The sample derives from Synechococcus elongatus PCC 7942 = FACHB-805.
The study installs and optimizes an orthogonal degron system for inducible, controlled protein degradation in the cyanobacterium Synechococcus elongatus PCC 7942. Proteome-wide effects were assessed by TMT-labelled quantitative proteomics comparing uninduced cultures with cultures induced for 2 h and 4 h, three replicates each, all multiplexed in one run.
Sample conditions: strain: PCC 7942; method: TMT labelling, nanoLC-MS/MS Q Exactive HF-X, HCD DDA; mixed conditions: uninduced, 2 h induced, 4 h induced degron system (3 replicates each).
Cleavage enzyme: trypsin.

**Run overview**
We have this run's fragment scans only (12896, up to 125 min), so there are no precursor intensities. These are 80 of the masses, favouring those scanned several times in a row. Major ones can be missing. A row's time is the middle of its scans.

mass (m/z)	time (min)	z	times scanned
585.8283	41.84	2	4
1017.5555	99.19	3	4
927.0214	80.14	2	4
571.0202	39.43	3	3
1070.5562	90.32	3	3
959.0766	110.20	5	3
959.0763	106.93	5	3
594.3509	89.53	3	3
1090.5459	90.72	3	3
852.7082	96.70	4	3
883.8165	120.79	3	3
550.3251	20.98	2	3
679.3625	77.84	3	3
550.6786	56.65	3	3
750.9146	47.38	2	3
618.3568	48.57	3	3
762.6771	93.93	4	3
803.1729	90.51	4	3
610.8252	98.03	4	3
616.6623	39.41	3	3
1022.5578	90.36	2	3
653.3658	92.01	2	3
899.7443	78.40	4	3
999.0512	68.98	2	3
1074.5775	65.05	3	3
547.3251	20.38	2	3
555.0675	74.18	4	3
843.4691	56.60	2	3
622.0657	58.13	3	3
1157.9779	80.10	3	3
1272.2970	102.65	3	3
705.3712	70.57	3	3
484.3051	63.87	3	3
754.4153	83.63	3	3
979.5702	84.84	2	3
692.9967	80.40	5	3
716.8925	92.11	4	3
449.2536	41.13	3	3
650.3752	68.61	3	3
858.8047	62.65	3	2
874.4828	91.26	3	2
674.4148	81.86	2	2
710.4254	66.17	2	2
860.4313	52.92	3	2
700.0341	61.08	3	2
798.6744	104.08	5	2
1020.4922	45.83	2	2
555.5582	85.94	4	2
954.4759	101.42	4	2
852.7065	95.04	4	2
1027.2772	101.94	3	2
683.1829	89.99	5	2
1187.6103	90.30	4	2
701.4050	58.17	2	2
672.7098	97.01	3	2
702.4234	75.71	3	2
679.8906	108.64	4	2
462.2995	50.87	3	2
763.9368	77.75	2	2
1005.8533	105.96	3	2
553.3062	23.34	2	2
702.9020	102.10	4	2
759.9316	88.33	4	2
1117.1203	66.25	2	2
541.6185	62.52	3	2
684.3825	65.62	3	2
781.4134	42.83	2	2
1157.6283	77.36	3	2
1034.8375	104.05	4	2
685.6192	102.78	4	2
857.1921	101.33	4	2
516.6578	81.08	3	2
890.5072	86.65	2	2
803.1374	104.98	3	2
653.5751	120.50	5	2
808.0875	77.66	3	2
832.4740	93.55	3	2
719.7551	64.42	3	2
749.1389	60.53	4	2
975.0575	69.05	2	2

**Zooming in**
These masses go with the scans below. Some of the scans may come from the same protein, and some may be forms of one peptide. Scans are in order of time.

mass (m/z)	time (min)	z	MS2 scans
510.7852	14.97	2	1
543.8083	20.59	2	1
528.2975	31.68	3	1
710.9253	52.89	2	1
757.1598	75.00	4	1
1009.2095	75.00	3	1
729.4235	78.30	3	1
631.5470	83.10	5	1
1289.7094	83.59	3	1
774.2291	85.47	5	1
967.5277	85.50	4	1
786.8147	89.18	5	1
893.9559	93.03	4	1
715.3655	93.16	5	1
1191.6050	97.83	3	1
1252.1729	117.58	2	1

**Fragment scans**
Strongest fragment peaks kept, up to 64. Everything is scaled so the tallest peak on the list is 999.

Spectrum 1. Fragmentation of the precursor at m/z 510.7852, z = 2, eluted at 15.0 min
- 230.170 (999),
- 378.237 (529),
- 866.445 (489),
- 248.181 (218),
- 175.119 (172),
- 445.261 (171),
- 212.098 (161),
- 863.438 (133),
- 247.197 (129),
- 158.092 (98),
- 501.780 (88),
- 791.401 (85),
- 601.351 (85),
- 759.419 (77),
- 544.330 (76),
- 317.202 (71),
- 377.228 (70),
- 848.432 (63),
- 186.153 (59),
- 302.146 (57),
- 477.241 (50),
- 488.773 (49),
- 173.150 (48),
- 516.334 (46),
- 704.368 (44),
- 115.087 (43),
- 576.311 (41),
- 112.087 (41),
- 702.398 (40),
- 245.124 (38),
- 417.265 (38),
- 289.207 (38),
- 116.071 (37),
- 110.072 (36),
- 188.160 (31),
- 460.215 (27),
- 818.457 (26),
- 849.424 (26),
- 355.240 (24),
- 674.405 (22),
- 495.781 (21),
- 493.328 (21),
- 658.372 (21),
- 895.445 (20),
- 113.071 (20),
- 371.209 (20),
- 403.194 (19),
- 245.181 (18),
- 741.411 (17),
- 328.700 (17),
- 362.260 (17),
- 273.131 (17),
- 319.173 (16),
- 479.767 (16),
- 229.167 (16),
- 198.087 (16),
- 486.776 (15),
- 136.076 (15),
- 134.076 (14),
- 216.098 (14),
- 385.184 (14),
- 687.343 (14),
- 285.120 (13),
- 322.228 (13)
Fragment annotation: 175.119 (y1 +R), 319.173 (y3 +GS), 477.241 (y5 +GT), 576.311 (y6 +V), 704.368 (y7 +Q), 317.202 (b1 +[+229.1629]-S), 445.261 (b2 +Q), 544.330 (b3 +V), 601.351 (b4 +G), 702.398 (b5 +T), 759.419 (b6 +G), 158.092 (y1-NH3), 245.124 (y2-NH3), 302.146 (y3-NH3), 403.194 (y4-NH3), 460.215 (y5-NH3), 687.343 (y7-NH3), 741.411 (b6-H2O), 289.207 (a1), 417.265 (a2), 516.334 (a3), 674.405 (a5), 501.780 (parent-H2O++), 198.087 (internal GTG-H2O), 216.098 (internal GTG), 112.087 (immonium R-NH3), 230.170 (cleaved tag)
Peptide: [+229.1629]-SQVGTGSR, 99%

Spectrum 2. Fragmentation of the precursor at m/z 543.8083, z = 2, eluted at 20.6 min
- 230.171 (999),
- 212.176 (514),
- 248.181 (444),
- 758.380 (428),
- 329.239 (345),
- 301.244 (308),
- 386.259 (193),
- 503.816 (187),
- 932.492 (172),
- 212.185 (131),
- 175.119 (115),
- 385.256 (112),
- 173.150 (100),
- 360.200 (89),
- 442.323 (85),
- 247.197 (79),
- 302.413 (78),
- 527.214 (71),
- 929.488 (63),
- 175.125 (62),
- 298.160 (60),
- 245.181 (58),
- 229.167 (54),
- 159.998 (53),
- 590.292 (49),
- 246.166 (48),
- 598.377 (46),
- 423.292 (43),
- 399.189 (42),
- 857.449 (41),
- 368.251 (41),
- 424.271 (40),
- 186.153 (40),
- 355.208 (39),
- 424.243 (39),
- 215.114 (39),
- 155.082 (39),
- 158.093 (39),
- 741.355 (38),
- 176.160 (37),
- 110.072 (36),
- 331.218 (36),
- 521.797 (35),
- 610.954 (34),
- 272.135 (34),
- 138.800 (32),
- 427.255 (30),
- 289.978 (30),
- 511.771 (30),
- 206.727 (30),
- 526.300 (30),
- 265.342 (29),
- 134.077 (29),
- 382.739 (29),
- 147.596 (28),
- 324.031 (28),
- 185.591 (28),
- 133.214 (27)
Fragment annotation: 175.119 (y1 +R), 360.200 (y4 +AGG), 590.292 (y6 +TE), 758.380 (y8 +PA), 329.239 (b1 +[+229.1629]-V), 598.377 (b4 +PAT), 158.093 (y1-NH3), 215.114 (y2-NH3), 272.135 (y3-NH3), 741.355 (y8-NH3), 301.244 (a1), 399.189 (internal PATE), 230.171 (cleaved tag)
Peptide: [+229.1629]-VPATEAGGR, 99%

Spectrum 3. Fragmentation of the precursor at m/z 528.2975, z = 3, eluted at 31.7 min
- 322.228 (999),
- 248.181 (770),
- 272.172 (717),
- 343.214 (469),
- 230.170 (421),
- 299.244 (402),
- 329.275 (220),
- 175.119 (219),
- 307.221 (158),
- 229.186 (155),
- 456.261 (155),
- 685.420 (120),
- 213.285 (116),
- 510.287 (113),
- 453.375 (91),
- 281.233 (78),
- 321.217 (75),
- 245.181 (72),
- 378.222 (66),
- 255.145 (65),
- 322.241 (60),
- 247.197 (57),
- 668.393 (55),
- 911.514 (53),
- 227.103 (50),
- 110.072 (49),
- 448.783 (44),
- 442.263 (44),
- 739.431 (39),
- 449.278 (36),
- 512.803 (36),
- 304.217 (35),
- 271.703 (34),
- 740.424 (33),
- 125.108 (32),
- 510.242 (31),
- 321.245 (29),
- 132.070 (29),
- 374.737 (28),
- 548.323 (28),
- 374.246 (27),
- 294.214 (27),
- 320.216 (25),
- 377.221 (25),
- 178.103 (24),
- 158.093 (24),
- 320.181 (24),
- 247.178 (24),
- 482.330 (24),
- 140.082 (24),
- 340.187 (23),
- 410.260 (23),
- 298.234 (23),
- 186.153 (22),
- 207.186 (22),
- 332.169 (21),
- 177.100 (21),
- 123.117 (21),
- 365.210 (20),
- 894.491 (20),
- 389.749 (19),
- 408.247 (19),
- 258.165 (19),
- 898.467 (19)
Fragment annotation: 175.119 (y1 +R), 272.172 (y2 +P), 898.467 (y8), 685.420 (b4), 343.214 (b4++), 911.514 (b6 +PE), 456.261 (b6++), 512.803 (b7++ +I), 548.323 (b8++ +A), 158.093 (y1-NH3), 255.145 (y2-NH3), 482.330 (b2-NH3), 668.393 (b4-NH3), 894.491 (b6-NH3), 340.187 (internal PEI), 230.170 (cleaved tag)
Peptide: [+229.1629]-RLADPEIATDPR, 99%

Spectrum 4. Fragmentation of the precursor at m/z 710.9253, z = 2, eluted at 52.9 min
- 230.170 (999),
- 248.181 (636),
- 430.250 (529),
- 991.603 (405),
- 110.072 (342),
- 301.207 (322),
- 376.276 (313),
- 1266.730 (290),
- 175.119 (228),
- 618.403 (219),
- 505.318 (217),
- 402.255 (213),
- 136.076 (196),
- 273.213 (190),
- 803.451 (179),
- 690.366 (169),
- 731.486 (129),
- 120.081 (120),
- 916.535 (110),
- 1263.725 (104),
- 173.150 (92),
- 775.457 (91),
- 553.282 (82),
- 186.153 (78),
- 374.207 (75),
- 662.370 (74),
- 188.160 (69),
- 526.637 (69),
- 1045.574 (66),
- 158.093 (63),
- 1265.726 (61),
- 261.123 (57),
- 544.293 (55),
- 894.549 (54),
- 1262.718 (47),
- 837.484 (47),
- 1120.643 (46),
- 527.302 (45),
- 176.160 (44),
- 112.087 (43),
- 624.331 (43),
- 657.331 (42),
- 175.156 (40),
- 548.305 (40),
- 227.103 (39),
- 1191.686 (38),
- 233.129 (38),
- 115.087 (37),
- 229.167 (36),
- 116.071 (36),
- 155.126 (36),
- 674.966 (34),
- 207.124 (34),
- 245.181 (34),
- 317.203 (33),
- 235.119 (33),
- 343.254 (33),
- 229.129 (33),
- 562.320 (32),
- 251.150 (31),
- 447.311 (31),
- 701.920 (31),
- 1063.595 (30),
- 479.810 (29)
Fragment annotation: 376.276 (y1 +K[+229.1629]), 505.318 (y2 +E), 618.403 (y3 +I), 731.486 (y4 +L), 894.549 (y5 +Y), 991.603 (y6 +P), 1120.643 (y7 +E), 301.207 (b1 +[+229.1629]-A), 430.250 (b2 +E), 527.302 (b3 +P), 690.366 (b4 +Y), 803.451 (b5 +L), 916.535 (b6 +I), 1045.574 (b7 +E), 273.213 (a1), 402.255 (a2), 662.370 (a4), 775.457 (a5), 701.920 (parent-H2O++), 227.103 (internal EP), 233.129 (internal PY-CO), 261.123 (internal PY), 374.207 (internal PYL), 136.076 (immonium Y), 230.170 (cleaved tag)
Peptide: [+229.1629]-AEPYLIEK[+229.1629], 99%

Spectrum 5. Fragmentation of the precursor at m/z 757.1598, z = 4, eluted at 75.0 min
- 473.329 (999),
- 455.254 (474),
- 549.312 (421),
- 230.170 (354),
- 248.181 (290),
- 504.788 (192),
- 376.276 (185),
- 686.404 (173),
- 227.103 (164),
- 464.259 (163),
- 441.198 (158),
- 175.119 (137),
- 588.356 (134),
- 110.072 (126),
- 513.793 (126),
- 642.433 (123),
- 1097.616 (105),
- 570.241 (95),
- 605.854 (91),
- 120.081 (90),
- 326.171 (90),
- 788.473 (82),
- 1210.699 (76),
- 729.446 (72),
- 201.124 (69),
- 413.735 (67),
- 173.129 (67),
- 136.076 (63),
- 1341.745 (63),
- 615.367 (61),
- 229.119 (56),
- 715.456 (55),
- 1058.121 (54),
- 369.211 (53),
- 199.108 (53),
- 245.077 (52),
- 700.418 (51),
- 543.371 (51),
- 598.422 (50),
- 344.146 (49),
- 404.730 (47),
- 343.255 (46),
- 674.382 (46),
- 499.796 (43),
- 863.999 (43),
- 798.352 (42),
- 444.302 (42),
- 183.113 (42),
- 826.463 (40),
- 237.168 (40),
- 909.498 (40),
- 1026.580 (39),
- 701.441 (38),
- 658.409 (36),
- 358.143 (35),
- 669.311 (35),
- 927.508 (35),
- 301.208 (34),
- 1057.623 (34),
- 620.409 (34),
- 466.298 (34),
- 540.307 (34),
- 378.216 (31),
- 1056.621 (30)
Fragment annotation: 376.276 (y1 +K[+229.1629]), 473.329 (y2 +P), 237.168 (y2++), 588.356 (y3 +D), 701.441 (y4 +I), 788.473 (y5 +S), 466.298 (b2 +[+229.1629]-VH), 378.216 (b5++ +TST), 826.463 (b6 +A), 413.735 (b6++), 927.508 (b7 +T), 464.259 (b7++), 1026.580 (b8 +V), 513.793 (b8++), 1097.616 (b9 +A), 549.312 (b9++), 1210.699 (b10 +I), 605.854 (b10++), 1341.745 (b11 +M), 499.796 (y7-H2O++), 369.211 (b5-H2O++), 404.730 (b6-H2O++), 909.498 (b7-H2O), 455.254 (b7-H2O++), 504.788 (b8-H2O++), 540.307 (b9-H2O++), 173.129 (internal TV-CO), 183.113 (internal TV-H2O), 199.108 (internal PE-CO), 201.124 (internal TV), 227.103 (internal PE), 229.119 (internal EV), 245.077 (internal DE), 326.171 (internal PEV), 344.146 (internal EVD), 358.143 (internal MPE), 441.198 (internal PEVD), 570.241 (internal PEVDE), 669.311 (internal PEVDEV), 110.072 (immonium H), 230.170 (cleaved tag)
Peptide: [+229.1629]-VHTSTATVAIMPEVDEVEVSIDPK[+229.1629], 99%

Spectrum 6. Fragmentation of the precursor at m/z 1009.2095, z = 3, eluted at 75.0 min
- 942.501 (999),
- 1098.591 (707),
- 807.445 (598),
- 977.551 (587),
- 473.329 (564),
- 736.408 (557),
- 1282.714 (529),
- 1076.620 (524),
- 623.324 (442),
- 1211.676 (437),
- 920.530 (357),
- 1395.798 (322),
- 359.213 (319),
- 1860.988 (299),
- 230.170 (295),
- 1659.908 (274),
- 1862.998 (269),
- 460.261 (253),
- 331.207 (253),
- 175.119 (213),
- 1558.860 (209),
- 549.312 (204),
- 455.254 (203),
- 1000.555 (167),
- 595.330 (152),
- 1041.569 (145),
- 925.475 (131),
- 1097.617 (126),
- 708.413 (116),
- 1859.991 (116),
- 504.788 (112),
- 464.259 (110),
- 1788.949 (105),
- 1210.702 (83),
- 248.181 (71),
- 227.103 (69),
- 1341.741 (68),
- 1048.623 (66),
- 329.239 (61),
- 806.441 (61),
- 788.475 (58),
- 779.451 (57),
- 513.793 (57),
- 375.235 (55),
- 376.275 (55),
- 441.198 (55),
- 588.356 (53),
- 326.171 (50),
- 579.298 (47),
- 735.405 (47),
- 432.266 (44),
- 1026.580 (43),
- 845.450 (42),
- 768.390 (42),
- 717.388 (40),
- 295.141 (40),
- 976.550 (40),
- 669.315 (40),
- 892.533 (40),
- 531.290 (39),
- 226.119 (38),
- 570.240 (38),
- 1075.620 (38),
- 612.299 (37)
Same neutral mass as scan 5, in a different charge state and at about the same time. Shared peaks include scan 5's b9, b9++, b10, b11, y1, y2, y3 and y5.
Fragment annotation: 376.275 (y1 +K[+229.1629]), 473.329 (y2 +P), 588.356 (y3 +D), 788.475 (y5 +SI), 329.239 (b1 +[+229.1629]-V), 464.259 (b7++), 1026.580 (b8 +V), 513.793 (b8++), 1097.617 (b9 +A), 549.312 (b9++), 1210.702 (b10 +I), 1341.741 (b11 +M), 455.254 (b7-H2O++), 504.788 (b8-H2O++), 230.170 (cleaved tag)
Peptide: [+229.1629]-VHTSTATVAIMPEVDEVEVSIDPK[+229.1629], 90%
Likely interfering peptide: [+229.1629]-ETYLALGVPGASVAEGVR/2 at m/z 1009.56, with 175.119 (y1), 331.207 (y3), 460.261 (b2), 531.290 (y5), 623.324 (b3), 717.388 (y7), 736.408 (b4), 807.445 (b5), 845.450 (y9), 920.530 (b6), 942.501 (y10), 977.551 (b7), 1041.569 (y11), 1076.620 (b8), 1098.591 (y12), 1211.676 (y13), 1282.714 (y14), 1395.798 (y15), 1558.860 (b14), 1659.908 (y17)

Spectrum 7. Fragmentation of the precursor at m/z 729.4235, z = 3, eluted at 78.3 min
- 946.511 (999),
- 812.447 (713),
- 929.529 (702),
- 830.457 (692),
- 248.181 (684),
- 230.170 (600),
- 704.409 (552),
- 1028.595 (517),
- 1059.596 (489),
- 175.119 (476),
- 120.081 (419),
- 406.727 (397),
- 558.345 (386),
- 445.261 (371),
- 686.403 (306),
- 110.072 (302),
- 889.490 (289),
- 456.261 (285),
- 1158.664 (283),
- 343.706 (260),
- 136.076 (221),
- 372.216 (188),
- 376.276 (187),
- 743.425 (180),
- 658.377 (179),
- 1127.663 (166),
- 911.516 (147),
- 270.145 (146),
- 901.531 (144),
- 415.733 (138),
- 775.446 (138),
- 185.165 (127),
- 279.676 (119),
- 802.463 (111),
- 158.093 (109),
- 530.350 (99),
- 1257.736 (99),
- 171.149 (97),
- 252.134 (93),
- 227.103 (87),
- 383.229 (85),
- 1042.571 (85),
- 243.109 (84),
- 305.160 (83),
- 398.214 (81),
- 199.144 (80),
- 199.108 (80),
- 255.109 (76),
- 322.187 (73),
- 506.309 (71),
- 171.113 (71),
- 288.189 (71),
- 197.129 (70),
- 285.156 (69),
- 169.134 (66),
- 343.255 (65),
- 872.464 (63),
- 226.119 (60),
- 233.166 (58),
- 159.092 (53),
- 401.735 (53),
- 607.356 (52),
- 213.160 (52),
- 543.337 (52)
Fragment annotation: 175.119 (y1 +R), 322.187 (y2 +F), 506.309 (y4 +AL), 607.356 (y5 +T), 704.409 (y6 +P), 775.446 (y7 +A), 889.490 (y8 +N), 946.511 (y9 +G), 1059.596 (y10 +I), 1158.664 (y11 +V), 1257.736 (y12 +V), 445.261 (b2 +[+229.1629]-SQ), 558.345 (b3 +L), 686.403 (b4 +Q), 743.425 (b5 +G), 830.457 (b6 +S), 929.529 (b7 +V), 1028.595 (b8 +V), 1127.663 (b9 +V), 158.093 (y1-NH3), 305.160 (y2-NH3), 343.706 (y6-H2O++), 872.464 (y8-NH3), 1042.571 (y10-NH3), 812.447 (b6-H2O), 911.516 (b7-H2O), 530.350 (a3), 802.463 (a6), 901.531 (a7), 171.113 (internal IG), 171.149 (internal VV-CO), 185.165 (internal VI-CO), 199.108 (internal PT), 199.144 (internal VV), 213.160 (internal VI), 243.109 (internal GNA), 252.134 (internal APT-H2O), 270.145 (internal APT), 285.156 (internal IGN), 383.229 (internal PTAL), 120.081 (immonium F), 230.170 (cleaved tag)
Peptide: [+229.1629]-SQLQGSVVVIGNAPTALFR, 99%

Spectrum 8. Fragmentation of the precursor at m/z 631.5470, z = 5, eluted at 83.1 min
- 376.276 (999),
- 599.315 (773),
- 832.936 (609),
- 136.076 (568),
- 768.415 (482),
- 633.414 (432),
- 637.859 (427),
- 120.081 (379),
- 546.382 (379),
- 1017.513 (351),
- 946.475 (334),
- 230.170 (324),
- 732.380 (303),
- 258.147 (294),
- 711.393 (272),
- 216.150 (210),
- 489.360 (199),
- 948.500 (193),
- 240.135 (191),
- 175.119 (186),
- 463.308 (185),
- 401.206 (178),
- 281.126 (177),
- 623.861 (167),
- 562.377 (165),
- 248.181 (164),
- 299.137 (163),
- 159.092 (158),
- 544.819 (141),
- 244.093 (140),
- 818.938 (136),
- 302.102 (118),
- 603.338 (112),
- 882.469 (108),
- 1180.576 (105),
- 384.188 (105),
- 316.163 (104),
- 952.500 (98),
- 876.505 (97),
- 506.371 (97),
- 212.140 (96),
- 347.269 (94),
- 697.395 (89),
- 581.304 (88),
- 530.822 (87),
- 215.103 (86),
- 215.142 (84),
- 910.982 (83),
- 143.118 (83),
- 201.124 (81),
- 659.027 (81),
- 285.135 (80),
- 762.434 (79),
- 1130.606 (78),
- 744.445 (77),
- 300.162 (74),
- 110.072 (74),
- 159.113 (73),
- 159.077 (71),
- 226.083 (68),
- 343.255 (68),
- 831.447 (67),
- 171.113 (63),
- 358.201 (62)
Fragment annotation: 376.276 (y1 +K[+229.1629]), 489.360 (y2 +I), 546.382 (y3 +G), 633.414 (y4 +S), 876.505 (y6 +DQ), 343.255 (b1 +[+229.1629]-I), 544.819 (b7++), 637.859 (b8++ +W), 711.393 (b9++ +F), 768.415 (b10++ +N), 832.936 (b11++ +E), 882.469 (b12++ +V), 910.982 (b13++ +G), 744.445 (y5-NH3), 952.500 (b14-H2O++), 1130.606 (b18-H2O++), 143.118 (internal VA-CO), 159.077 (internal GT), 171.113 (internal VA), 201.124 (internal TV), 215.103 (internal VD), 226.083 (internal NE-H2O), 240.135 (internal VGT-H2O), 244.093 (internal NE), 258.147 (internal VGT), 120.081 (immonium F), 136.076 (immonium Y), 159.092 (immonium W), 230.170 (cleaved tag)
Peptide: [+229.1629]-ILRPESYWFNEVGTVASVDQSGIK[+229.1629], 99%
Likely interfering peptide: [+229.1629]-LMEEVDAYIPTPER/3 at m/z 631.33, with 175.119 (y1), 599.315 (y5), 603.338 (b3), 732.380 (b4), 831.447 (b5), 946.475 (b6), 1017.513 (b7), 1180.576 (b8)

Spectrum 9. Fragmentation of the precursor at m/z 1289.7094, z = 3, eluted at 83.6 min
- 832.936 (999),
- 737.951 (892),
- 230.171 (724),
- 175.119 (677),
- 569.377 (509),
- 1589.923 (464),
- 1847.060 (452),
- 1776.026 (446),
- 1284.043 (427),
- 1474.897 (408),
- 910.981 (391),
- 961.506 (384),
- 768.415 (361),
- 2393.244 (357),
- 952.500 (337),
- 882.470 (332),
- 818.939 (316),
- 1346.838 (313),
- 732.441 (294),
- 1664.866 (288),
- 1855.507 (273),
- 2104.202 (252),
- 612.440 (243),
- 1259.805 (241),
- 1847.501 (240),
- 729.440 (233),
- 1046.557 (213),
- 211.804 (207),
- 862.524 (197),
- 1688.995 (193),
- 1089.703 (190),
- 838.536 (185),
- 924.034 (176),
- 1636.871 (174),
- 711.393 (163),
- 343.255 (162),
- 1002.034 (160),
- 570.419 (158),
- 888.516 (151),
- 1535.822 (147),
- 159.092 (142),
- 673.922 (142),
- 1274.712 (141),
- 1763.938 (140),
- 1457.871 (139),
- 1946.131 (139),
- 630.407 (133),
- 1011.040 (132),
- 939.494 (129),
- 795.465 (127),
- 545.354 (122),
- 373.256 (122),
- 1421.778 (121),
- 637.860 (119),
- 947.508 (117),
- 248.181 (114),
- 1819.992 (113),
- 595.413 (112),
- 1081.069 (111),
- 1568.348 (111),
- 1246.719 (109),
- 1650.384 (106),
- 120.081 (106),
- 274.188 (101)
Relative to scan 8, the neutral mass is about 713.41 Da heavier. Shared peaks include that scan's b1, b8++, b9++, b10++, b11++, b12++ and b13++. Moved by the same mass: that scan's y1 to 1089.703 (y7 here), y3 to 1259.805 (y9 here), y4 to 1346.838 (y10 here), y6 to 1589.923 (y12 here).
Fragment annotation: 175.119 (y1 +R), 274.188 (y2 +V), 373.256 (y3 +V), 569.377 (y5 +PV), 732.441 (y6 +Y), 1089.703 (y7 +K[+229.1629]), 545.354 (y7++), 1259.805 (y9 +GI), 630.407 (y9++), 1346.838 (y10 +S), 673.922 (y10++), 1474.897 (y11 +Q), 737.951 (y11++), 1589.923 (y12 +D), 795.465 (y12++), 1688.995 (y13 +V), 1776.026 (y14 +S), 888.516 (y14++), 1847.060 (y15 +A), 924.034 (y15++), 1946.131 (y16 +V), 2104.202 (y18 +GT), 343.255 (b1 +[+229.1629]-I), 612.440 (b3 +LR), 838.536 (b5 +PE), 1274.712 (b8 +SYW), 637.860 (b8++), 1421.778 (b9 +F), 711.393 (b9++), 1535.822 (b10 +N), 768.415 (b10++), 1664.866 (b11 +E), 832.936 (b11++), 1763.938 (b12 +V), 882.470 (b12++), 910.981 (b13++ +G), 961.506 (b14++ +T), 1011.040 (b15++ +V), 1046.557 (b16++ +A), 2393.244 (b19 +SVD), 1568.348 (b24++), 1457.871 (y11-NH3), 729.440 (y11-NH3++), 595.413 (b3-NH3), 952.500 (b14-H2O++), 1002.034 (b15-H2O++), 1081.069 (b17-H2O++), 1246.719 (a8), 1636.871 (a11), 1284.043 (parent-NH3+++), 120.081 (immonium F), 159.092 (immonium W), 230.171 (cleaved tag)
Peptide: [+229.1629]-ILRPESYWFNEVGTVASVDQSGIK[+229.1629]YPVVVR, 99%

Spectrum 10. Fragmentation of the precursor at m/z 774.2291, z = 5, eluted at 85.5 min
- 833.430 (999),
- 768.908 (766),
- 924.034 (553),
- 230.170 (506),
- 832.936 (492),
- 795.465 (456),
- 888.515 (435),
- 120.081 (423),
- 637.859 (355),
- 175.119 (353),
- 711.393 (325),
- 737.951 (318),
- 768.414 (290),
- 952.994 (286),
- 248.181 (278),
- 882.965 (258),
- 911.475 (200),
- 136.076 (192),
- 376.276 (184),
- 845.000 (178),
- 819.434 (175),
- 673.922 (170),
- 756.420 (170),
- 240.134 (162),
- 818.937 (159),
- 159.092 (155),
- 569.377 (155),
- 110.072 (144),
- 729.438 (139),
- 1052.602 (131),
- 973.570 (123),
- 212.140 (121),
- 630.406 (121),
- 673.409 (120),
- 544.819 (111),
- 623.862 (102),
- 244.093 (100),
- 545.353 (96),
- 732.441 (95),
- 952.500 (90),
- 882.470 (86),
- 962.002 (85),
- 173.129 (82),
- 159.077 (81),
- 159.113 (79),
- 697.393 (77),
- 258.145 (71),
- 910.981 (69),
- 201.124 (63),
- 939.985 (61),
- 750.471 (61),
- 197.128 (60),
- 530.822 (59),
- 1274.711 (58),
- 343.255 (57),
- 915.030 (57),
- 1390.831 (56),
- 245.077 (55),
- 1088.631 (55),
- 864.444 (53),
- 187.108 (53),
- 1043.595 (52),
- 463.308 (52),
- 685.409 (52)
The same neutral mass as scan 9, at another charge, but 2 min later. The peaks in common include scan 9's y6, y7++, y9++, y10++, y11++, y12++, y14++ and y15++.
Fragment annotation: 175.119 (y1 +R), 569.377 (y5), 732.441 (y6 +Y), 545.353 (y7++ +K[+229.1629]), 630.406 (y9++ +GI), 673.922 (y10++ +S), 737.951 (y11++ +Q), 795.465 (y12++ +D), 845.000 (y13++ +V), 888.515 (y14++ +S), 924.034 (y15++ +A), 973.570 (y16++ +V), 1052.602 (y18++ +GT), 343.255 (b1 +[+229.1629]-I), 1088.631 (b7), 544.819 (b7++), 1274.711 (b8 +W), 637.859 (b8++), 711.393 (b9++ +F), 768.414 (b10++ +N), 832.936 (b11++ +E), 882.470 (b12++ +V), 910.981 (b13++ +G), 729.438 (y11-NH3++), 915.030 (y15-H2O++), 1043.595 (y18-H2O++), 952.500 (b14-H2O++), 952.994 (b14-NH3++), 159.077 (internal GT), 159.113 (internal SV-CO), 173.129 (internal TV-CO), 187.108 (internal SV), 197.128 (internal PV), 201.124 (internal TV), 240.134 (internal VGT-H2O), 244.093 (internal NE), 258.145 (internal VGT), 120.081 (immonium F), 136.076 (immonium Y), 159.092 (immonium W), 230.170 (cleaved tag)
Peptide: [+229.1629]-ILRPESYWFNEVGTVASVDQSGIK[+229.1629]YPVVVR, 99%

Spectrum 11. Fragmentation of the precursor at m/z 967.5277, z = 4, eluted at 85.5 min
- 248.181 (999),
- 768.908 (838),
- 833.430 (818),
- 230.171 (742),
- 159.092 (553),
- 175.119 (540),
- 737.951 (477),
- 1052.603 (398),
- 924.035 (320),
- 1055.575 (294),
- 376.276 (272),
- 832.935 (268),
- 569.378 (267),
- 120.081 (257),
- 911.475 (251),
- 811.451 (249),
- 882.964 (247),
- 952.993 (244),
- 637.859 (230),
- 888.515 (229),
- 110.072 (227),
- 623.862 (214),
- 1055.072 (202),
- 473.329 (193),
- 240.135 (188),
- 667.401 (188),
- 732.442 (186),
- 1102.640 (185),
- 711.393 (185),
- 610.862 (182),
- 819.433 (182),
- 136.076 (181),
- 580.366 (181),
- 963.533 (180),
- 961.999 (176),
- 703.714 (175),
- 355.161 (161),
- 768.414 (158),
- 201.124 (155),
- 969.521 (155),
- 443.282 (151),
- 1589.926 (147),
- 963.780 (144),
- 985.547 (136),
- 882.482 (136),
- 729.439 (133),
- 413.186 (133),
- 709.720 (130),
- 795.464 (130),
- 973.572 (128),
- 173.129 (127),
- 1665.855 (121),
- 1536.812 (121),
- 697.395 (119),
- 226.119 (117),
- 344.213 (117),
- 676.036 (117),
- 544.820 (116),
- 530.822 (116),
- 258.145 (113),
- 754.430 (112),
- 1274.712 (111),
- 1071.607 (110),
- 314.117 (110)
Same neutral mass as scan 9, in a different charge state, but 2 min later. The peaks in common include that scan's y1, y5, y6, y11++, y12, y12++, y14++ and y15++.
Fragment annotation: 175.119 (y1 +R), 569.378 (y5), 732.442 (y6 +Y), 737.951 (y11++), 1589.926 (y12 +D), 795.464 (y12++), 888.515 (y14++ +SV), 924.035 (y15++ +A), 973.572 (y16++ +V), 1052.603 (y18++ +GT), 544.820 (b7++), 1274.712 (b8 +W), 637.859 (b8++), 711.393 (b9++ +F), 768.414 (b10++ +N), 832.935 (b11++ +E), 729.439 (y11-NH3++), 1071.607 (b7-NH3), 952.993 (b14-NH3++), 240.135 (internal VGT-H2O), 258.145 (internal VGT), 120.081 (immonium F), 136.076 (immonium Y), 159.092 (immonium W), 230.171 (cleaved tag)
Peptide: [+229.1629]-ILRPESYWFNEVGTVASVDQSGIK[+229.1629]YPVVVR, 90%

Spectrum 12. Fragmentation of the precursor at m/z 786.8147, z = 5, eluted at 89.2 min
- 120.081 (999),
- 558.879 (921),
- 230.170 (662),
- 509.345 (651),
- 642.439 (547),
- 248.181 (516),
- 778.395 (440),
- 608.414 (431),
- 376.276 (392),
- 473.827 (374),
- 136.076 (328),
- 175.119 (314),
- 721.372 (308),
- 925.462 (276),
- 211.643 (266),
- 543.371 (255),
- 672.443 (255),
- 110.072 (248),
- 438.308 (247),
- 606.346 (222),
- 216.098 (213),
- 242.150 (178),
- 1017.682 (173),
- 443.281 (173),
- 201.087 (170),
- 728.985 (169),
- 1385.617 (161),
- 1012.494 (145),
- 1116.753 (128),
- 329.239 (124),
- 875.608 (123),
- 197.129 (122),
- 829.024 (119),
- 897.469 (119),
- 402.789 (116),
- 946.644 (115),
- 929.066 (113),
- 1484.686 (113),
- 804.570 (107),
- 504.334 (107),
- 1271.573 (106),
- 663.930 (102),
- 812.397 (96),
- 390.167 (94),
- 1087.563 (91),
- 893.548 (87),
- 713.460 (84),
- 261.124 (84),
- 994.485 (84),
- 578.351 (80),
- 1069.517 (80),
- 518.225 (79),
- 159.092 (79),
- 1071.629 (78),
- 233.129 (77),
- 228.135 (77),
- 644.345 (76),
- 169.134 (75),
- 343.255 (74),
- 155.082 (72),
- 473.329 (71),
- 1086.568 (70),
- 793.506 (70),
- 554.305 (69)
Fragment annotation: 376.276 (y1 +K[+229.1629]), 804.570 (y3 +AK[+229.1629]), 402.789 (y3++), 875.608 (y4 +A), 438.308 (y4++), 946.644 (y5 +A), 473.827 (y5++), 1017.682 (y6 +A), 509.345 (y6++), 1116.753 (y7 +V), 558.879 (y7++), 608.414 (y8++ +V), 672.443 (y9++ +Q), 728.985 (y10++ +L), 793.506 (y11++ +E), 829.024 (y12++ +A), 893.548 (y13++ +E), 929.066 (y14++ +A), 329.239 (b1 +[+229.1629]-V), 443.281 (b2 +N), 606.346 (b3 +Y), 663.930 (y9-NH3++), 994.485 (b7-NH3), 578.351 (a3), 201.087 (internal AE), 216.098 (internal NT), 228.135 (internal QV), 242.150 (internal LQ), 120.081 (immonium F), 136.076 (immonium Y), 230.170 (cleaved tag)
Peptide: [+229.1629]-VNYNGFSGSDGGVNTNNFAEAELQVVAAAAK[+229.1629]K[+229.1629], 99%

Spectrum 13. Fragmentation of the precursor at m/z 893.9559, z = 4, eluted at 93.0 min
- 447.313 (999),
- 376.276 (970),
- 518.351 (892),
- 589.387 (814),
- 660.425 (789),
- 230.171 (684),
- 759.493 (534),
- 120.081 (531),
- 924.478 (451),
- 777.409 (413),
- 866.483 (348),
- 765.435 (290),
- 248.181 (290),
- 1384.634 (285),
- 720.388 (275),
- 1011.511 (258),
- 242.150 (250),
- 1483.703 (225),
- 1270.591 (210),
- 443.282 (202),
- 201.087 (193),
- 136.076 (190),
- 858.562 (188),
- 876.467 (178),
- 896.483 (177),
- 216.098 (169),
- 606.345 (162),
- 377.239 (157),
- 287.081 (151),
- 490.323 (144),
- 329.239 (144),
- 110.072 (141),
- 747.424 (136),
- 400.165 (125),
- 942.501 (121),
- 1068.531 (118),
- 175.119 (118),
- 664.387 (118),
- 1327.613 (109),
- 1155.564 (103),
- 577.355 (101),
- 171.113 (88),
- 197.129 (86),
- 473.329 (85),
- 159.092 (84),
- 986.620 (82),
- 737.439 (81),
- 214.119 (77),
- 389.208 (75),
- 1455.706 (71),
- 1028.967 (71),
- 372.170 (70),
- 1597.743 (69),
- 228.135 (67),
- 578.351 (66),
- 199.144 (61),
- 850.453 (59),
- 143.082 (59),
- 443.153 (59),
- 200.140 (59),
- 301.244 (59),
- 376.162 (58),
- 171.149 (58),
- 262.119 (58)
Compared with scan 12, the neutral mass is about 357.24 Da lighter. Recurring here: scan 12's b1, b2, b3 and y1. Shifted by that mass: that scan's y5 to 589.387 (y4 here), y6 to 660.425 (y5 here), y7 to 759.493 (y6 here).
Fragment annotation: 376.276 (y1 +K[+229.1629]), 447.313 (y2 +A), 518.351 (y3 +A), 589.387 (y4 +A), 660.425 (y5 +A), 759.493 (y6 +V), 858.562 (y7 +V), 986.620 (y8 +Q), 329.239 (b1 +[+229.1629]-V), 443.282 (b2 +N), 606.345 (b3 +Y), 720.388 (b4 +N), 777.409 (b5 +G), 924.478 (b6 +F), 1011.511 (b7 +S), 1068.531 (b8 +G), 1155.564 (b9 +S), 1270.591 (b10 +D), 1327.613 (b11 +G), 1384.634 (b12 +G), 1483.703 (b13 +V), 1597.743 (b14 +N), 301.244 (a1), 578.351 (a3), 896.483 (a6), 1455.706 (a13), 143.082 (internal AA), 171.113 (internal VA), 171.149 (internal VV-CO), 199.144 (internal VV), 200.140 (internal QV-CO), 201.087 (internal AE), 214.119 (internal VN), 216.098 (internal NT), 228.135 (internal QV), 242.150 (internal LQ), 262.119 (internal NF), 376.162 (internal NNF), 120.081 (immonium F), 136.076 (immonium Y), 230.171 (cleaved tag)
Peptide: [+229.1629]-VNYNGFSGSDGGVNTNNFAEAELQVVAAAAK[+229.1629], 99%

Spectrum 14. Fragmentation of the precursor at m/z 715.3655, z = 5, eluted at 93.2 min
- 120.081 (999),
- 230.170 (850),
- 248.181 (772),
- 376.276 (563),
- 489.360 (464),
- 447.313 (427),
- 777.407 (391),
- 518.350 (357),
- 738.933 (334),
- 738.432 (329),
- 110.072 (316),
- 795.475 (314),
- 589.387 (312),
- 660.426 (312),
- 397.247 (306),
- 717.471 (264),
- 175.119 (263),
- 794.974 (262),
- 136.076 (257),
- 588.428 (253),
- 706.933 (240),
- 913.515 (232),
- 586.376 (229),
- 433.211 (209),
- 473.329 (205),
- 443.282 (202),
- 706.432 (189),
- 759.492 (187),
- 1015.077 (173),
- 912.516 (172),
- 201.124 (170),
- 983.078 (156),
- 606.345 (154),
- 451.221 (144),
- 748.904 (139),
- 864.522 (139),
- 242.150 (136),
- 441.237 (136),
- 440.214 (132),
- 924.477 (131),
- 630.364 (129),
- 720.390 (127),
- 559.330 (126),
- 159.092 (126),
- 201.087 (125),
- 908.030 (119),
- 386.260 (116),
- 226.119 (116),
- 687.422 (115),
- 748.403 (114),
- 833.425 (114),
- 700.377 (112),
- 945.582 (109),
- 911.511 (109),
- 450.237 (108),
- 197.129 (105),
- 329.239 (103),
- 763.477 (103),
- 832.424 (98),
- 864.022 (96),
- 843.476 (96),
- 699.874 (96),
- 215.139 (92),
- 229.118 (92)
Same neutral mass as scan 13, at another charge and at about the same time. Shared peaks include that scan's b5, b6, y1, y2, y3, y4, y5 and y6.
Fragment annotation: 376.276 (y1 +K[+229.1629]), 447.313 (y2 +A), 518.350 (y3 +A), 589.387 (y4 +A), 660.426 (y5 +A), 759.492 (y6 +V), 329.239 (b1 +[+229.1629]-V), 443.282 (b2 +N), 606.345 (b3 +Y), 720.390 (b4 +N), 777.407 (b5 +G), 924.477 (b6 +F), 242.150 (internal VAA), 120.081 (immonium F), 136.076 (immonium Y), 230.170 (cleaved tag)
Peptide: [+229.1629]-VNYNGFSGSDGGVNTNNFAEAELQVVAAAAK[+229.1629], 90%

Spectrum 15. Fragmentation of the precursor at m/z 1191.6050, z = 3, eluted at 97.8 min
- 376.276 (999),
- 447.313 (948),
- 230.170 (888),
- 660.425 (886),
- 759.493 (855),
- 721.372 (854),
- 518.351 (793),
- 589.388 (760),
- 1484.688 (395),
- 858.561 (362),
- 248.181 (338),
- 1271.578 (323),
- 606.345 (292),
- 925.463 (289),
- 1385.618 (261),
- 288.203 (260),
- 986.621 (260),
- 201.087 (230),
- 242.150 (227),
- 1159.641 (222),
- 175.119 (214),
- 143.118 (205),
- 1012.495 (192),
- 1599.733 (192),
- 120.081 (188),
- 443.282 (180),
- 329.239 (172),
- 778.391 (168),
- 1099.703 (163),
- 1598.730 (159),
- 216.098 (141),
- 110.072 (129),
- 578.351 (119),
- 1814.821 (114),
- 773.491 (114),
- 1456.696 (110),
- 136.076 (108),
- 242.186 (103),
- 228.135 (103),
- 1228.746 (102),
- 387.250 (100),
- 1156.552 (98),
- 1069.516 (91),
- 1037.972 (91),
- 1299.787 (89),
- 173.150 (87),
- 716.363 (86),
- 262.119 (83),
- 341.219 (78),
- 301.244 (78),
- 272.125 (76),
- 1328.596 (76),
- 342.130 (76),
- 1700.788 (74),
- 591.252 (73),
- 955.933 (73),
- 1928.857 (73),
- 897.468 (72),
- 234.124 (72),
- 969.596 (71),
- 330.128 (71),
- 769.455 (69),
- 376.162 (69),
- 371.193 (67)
Same neutral mass as scan 13, at another charge, but 5 min later. Shared peaks include that scan's y1, y2, y3, y4, y5, y6, y7 and y8.
Fragment annotation: 376.276 (y1 +K[+229.1629]), 447.313 (y2 +A), 518.351 (y3 +A), 589.388 (y4 +A), 660.425 (y5 +A), 759.493 (y6 +V), 858.561 (y7 +V), 986.621 (y8 +Q), 1099.703 (y9 +L), 1228.746 (y10 +E), 1299.787 (y11 +A), 329.239 (b1 +[+229.1629]-V), 443.282 (b2 +N), 606.345 (b3 +Y), 969.596 (y8-NH3), 301.244 (a1), 578.351 (a3), 201.087 (internal AE), 216.098 (internal NT), 228.135 (internal QV), 234.124 (internal NF-CO), 242.150 (internal LQ), 262.119 (internal NF), 272.125 (internal AEA), 330.128 (internal EAE), 341.219 (internal LQV), 371.193 (internal ELQ), 376.162 (internal NNF), 120.081 (immonium F), 136.076 (immonium Y), 230.170 (cleaved tag)
Peptide: [+229.1629]-VNYNGFSGSDGGVNTNNFAEAELQVVAAAAK[+229.1629], 90%

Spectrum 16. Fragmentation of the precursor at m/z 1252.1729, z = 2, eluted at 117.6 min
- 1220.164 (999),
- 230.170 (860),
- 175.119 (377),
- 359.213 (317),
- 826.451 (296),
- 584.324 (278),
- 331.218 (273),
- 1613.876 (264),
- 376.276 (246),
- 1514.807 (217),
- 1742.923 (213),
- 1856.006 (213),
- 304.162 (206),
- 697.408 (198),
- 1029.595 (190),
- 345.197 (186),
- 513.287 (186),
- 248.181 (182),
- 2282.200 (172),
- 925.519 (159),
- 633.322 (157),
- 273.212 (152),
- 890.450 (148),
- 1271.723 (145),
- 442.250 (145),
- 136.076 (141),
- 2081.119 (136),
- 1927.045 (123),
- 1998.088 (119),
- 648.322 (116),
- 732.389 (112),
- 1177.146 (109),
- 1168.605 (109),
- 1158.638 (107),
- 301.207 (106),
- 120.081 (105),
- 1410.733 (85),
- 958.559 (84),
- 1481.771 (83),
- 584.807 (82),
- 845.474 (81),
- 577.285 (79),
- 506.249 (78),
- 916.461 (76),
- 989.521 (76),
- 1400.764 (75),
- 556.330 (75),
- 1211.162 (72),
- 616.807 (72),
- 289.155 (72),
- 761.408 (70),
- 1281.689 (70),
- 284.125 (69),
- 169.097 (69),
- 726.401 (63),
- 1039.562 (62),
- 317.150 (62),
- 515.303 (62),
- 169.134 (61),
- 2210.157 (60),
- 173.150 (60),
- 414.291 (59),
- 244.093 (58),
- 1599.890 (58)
Fragment annotation: 175.119 (y1 +R), 304.162 (y2 +E), 633.322 (y5 +SLE), 732.389 (y6 +V), 845.474 (y7 +L), 958.559 (y8 +L), 1029.595 (y9 +A), 1158.638 (y10 +E), 1271.723 (y11 +L), 1400.764 (y12 +E), 1514.807 (y13 +N), 1613.876 (y14 +V), 1742.923 (y15 +E), 1856.006 (y16 +L), 1927.045 (y17 +A), 1998.088 (y18 +A), 359.213 (b1 +[+229.1629]-E), 506.249 (b2 +M[+15.9949]), 577.285 (b3 +A), 648.322 (b4 +A), 761.408 (b5 +L), 890.450 (b6 +E), 989.521 (b7 +V), 2081.119 (y19-CH4SO), 442.250 (b2-CH4SO), 513.287 (b3-CH4SO), 584.324 (b4-CH4SO), 697.408 (b5-CH4SO), 826.451 (b6-CH4SO), 925.519 (b7-CH4SO), 1039.562 (b8-CH4SO), 1168.605 (b9-CH4SO), 1281.689 (b10-CH4SO), 1410.733 (b11-CH4SO), 1481.771 (b12-CH4SO), 331.218 (a1), 1220.164 (parent-CH4SO++), 230.170 (cleaved tag)
Peptide: [+229.1629]-EM[+15.9949]AALEVNELEALLVSLEER, 90%

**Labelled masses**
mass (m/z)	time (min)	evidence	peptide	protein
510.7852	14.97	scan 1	[+229.1629]-SQVGTGSR	prfA
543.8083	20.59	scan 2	[+229.1629]-VPATEAGGR	prfA
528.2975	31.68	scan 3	[+229.1629]-RLADPEIATDPR	prfA
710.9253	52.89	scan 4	[+229.1629]-AEPYLIEK[+229.1629]	prfA
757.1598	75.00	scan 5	[+229.1629]-VHTSTATVAIMPEVDEVEVSIDPK[+229.1629]	prfA
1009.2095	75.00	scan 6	[+229.1629]-VHTSTATVAIMPEVDEVEVSIDPK[+229.1629]	prfA
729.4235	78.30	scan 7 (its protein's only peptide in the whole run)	[+229.1629]-SQLQGSVVVIGNAPTALFR	Precorrin-8X methylmutase (Q31M37) (rests on one peptide)
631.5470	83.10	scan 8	[+229.1629]-ILRPESYWFNEVGTVASVDQSGIK[+229.1629]	psaE
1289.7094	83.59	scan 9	[+229.1629]-ILRPESYWFNEVGTVASVDQSGIK[+229.1629]YPVVVR	psaE
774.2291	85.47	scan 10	[+229.1629]-ILRPESYWFNEVGTVASVDQSGIK[+229.1629]YPVVVR	psaE
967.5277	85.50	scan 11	[+229.1629]-ILRPESYWFNEVGTVASVDQSGIK[+229.1629]YPVVVR	psaE
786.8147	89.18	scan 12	[+229.1629]-VNYNGFSGSDGGVNTNNFAEAELQVVAAAAK[+229.1629]K[+229.1629]	psaE
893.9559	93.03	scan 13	[+229.1629]-VNYNGFSGSDGGVNTNNFAEAELQVVAAAAK[+229.1629]	psaE
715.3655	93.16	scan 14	[+229.1629]-VNYNGFSGSDGGVNTNNFAEAELQVVAAAAK[+229.1629]	psaE
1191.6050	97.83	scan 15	[+229.1629]-VNYNGFSGSDGGVNTNNFAEAELQVVAAAAK[+229.1629]	psaE
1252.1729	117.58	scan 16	[+229.1629]-EM[+15.9949]AALEVNELEALLVSLEER	prfA

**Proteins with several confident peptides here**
- Scans 1, 2, 3, 4, 5, 6 and 16: 6 peptides of Peptide chain release factor 1 (prfA, Q31L36). These scans cover residues 2-9, 23-34, 81-100, 192-224 and 300-307 of its 368 residues.
- Scans 8, 9, 10, 11, 12, 13, 14 and 15: 4 peptides of Photosystem I reaction center subunit IV (psaE, Q31NL7). These scans cover residues 11-40 and 44-75 of its 75 residues.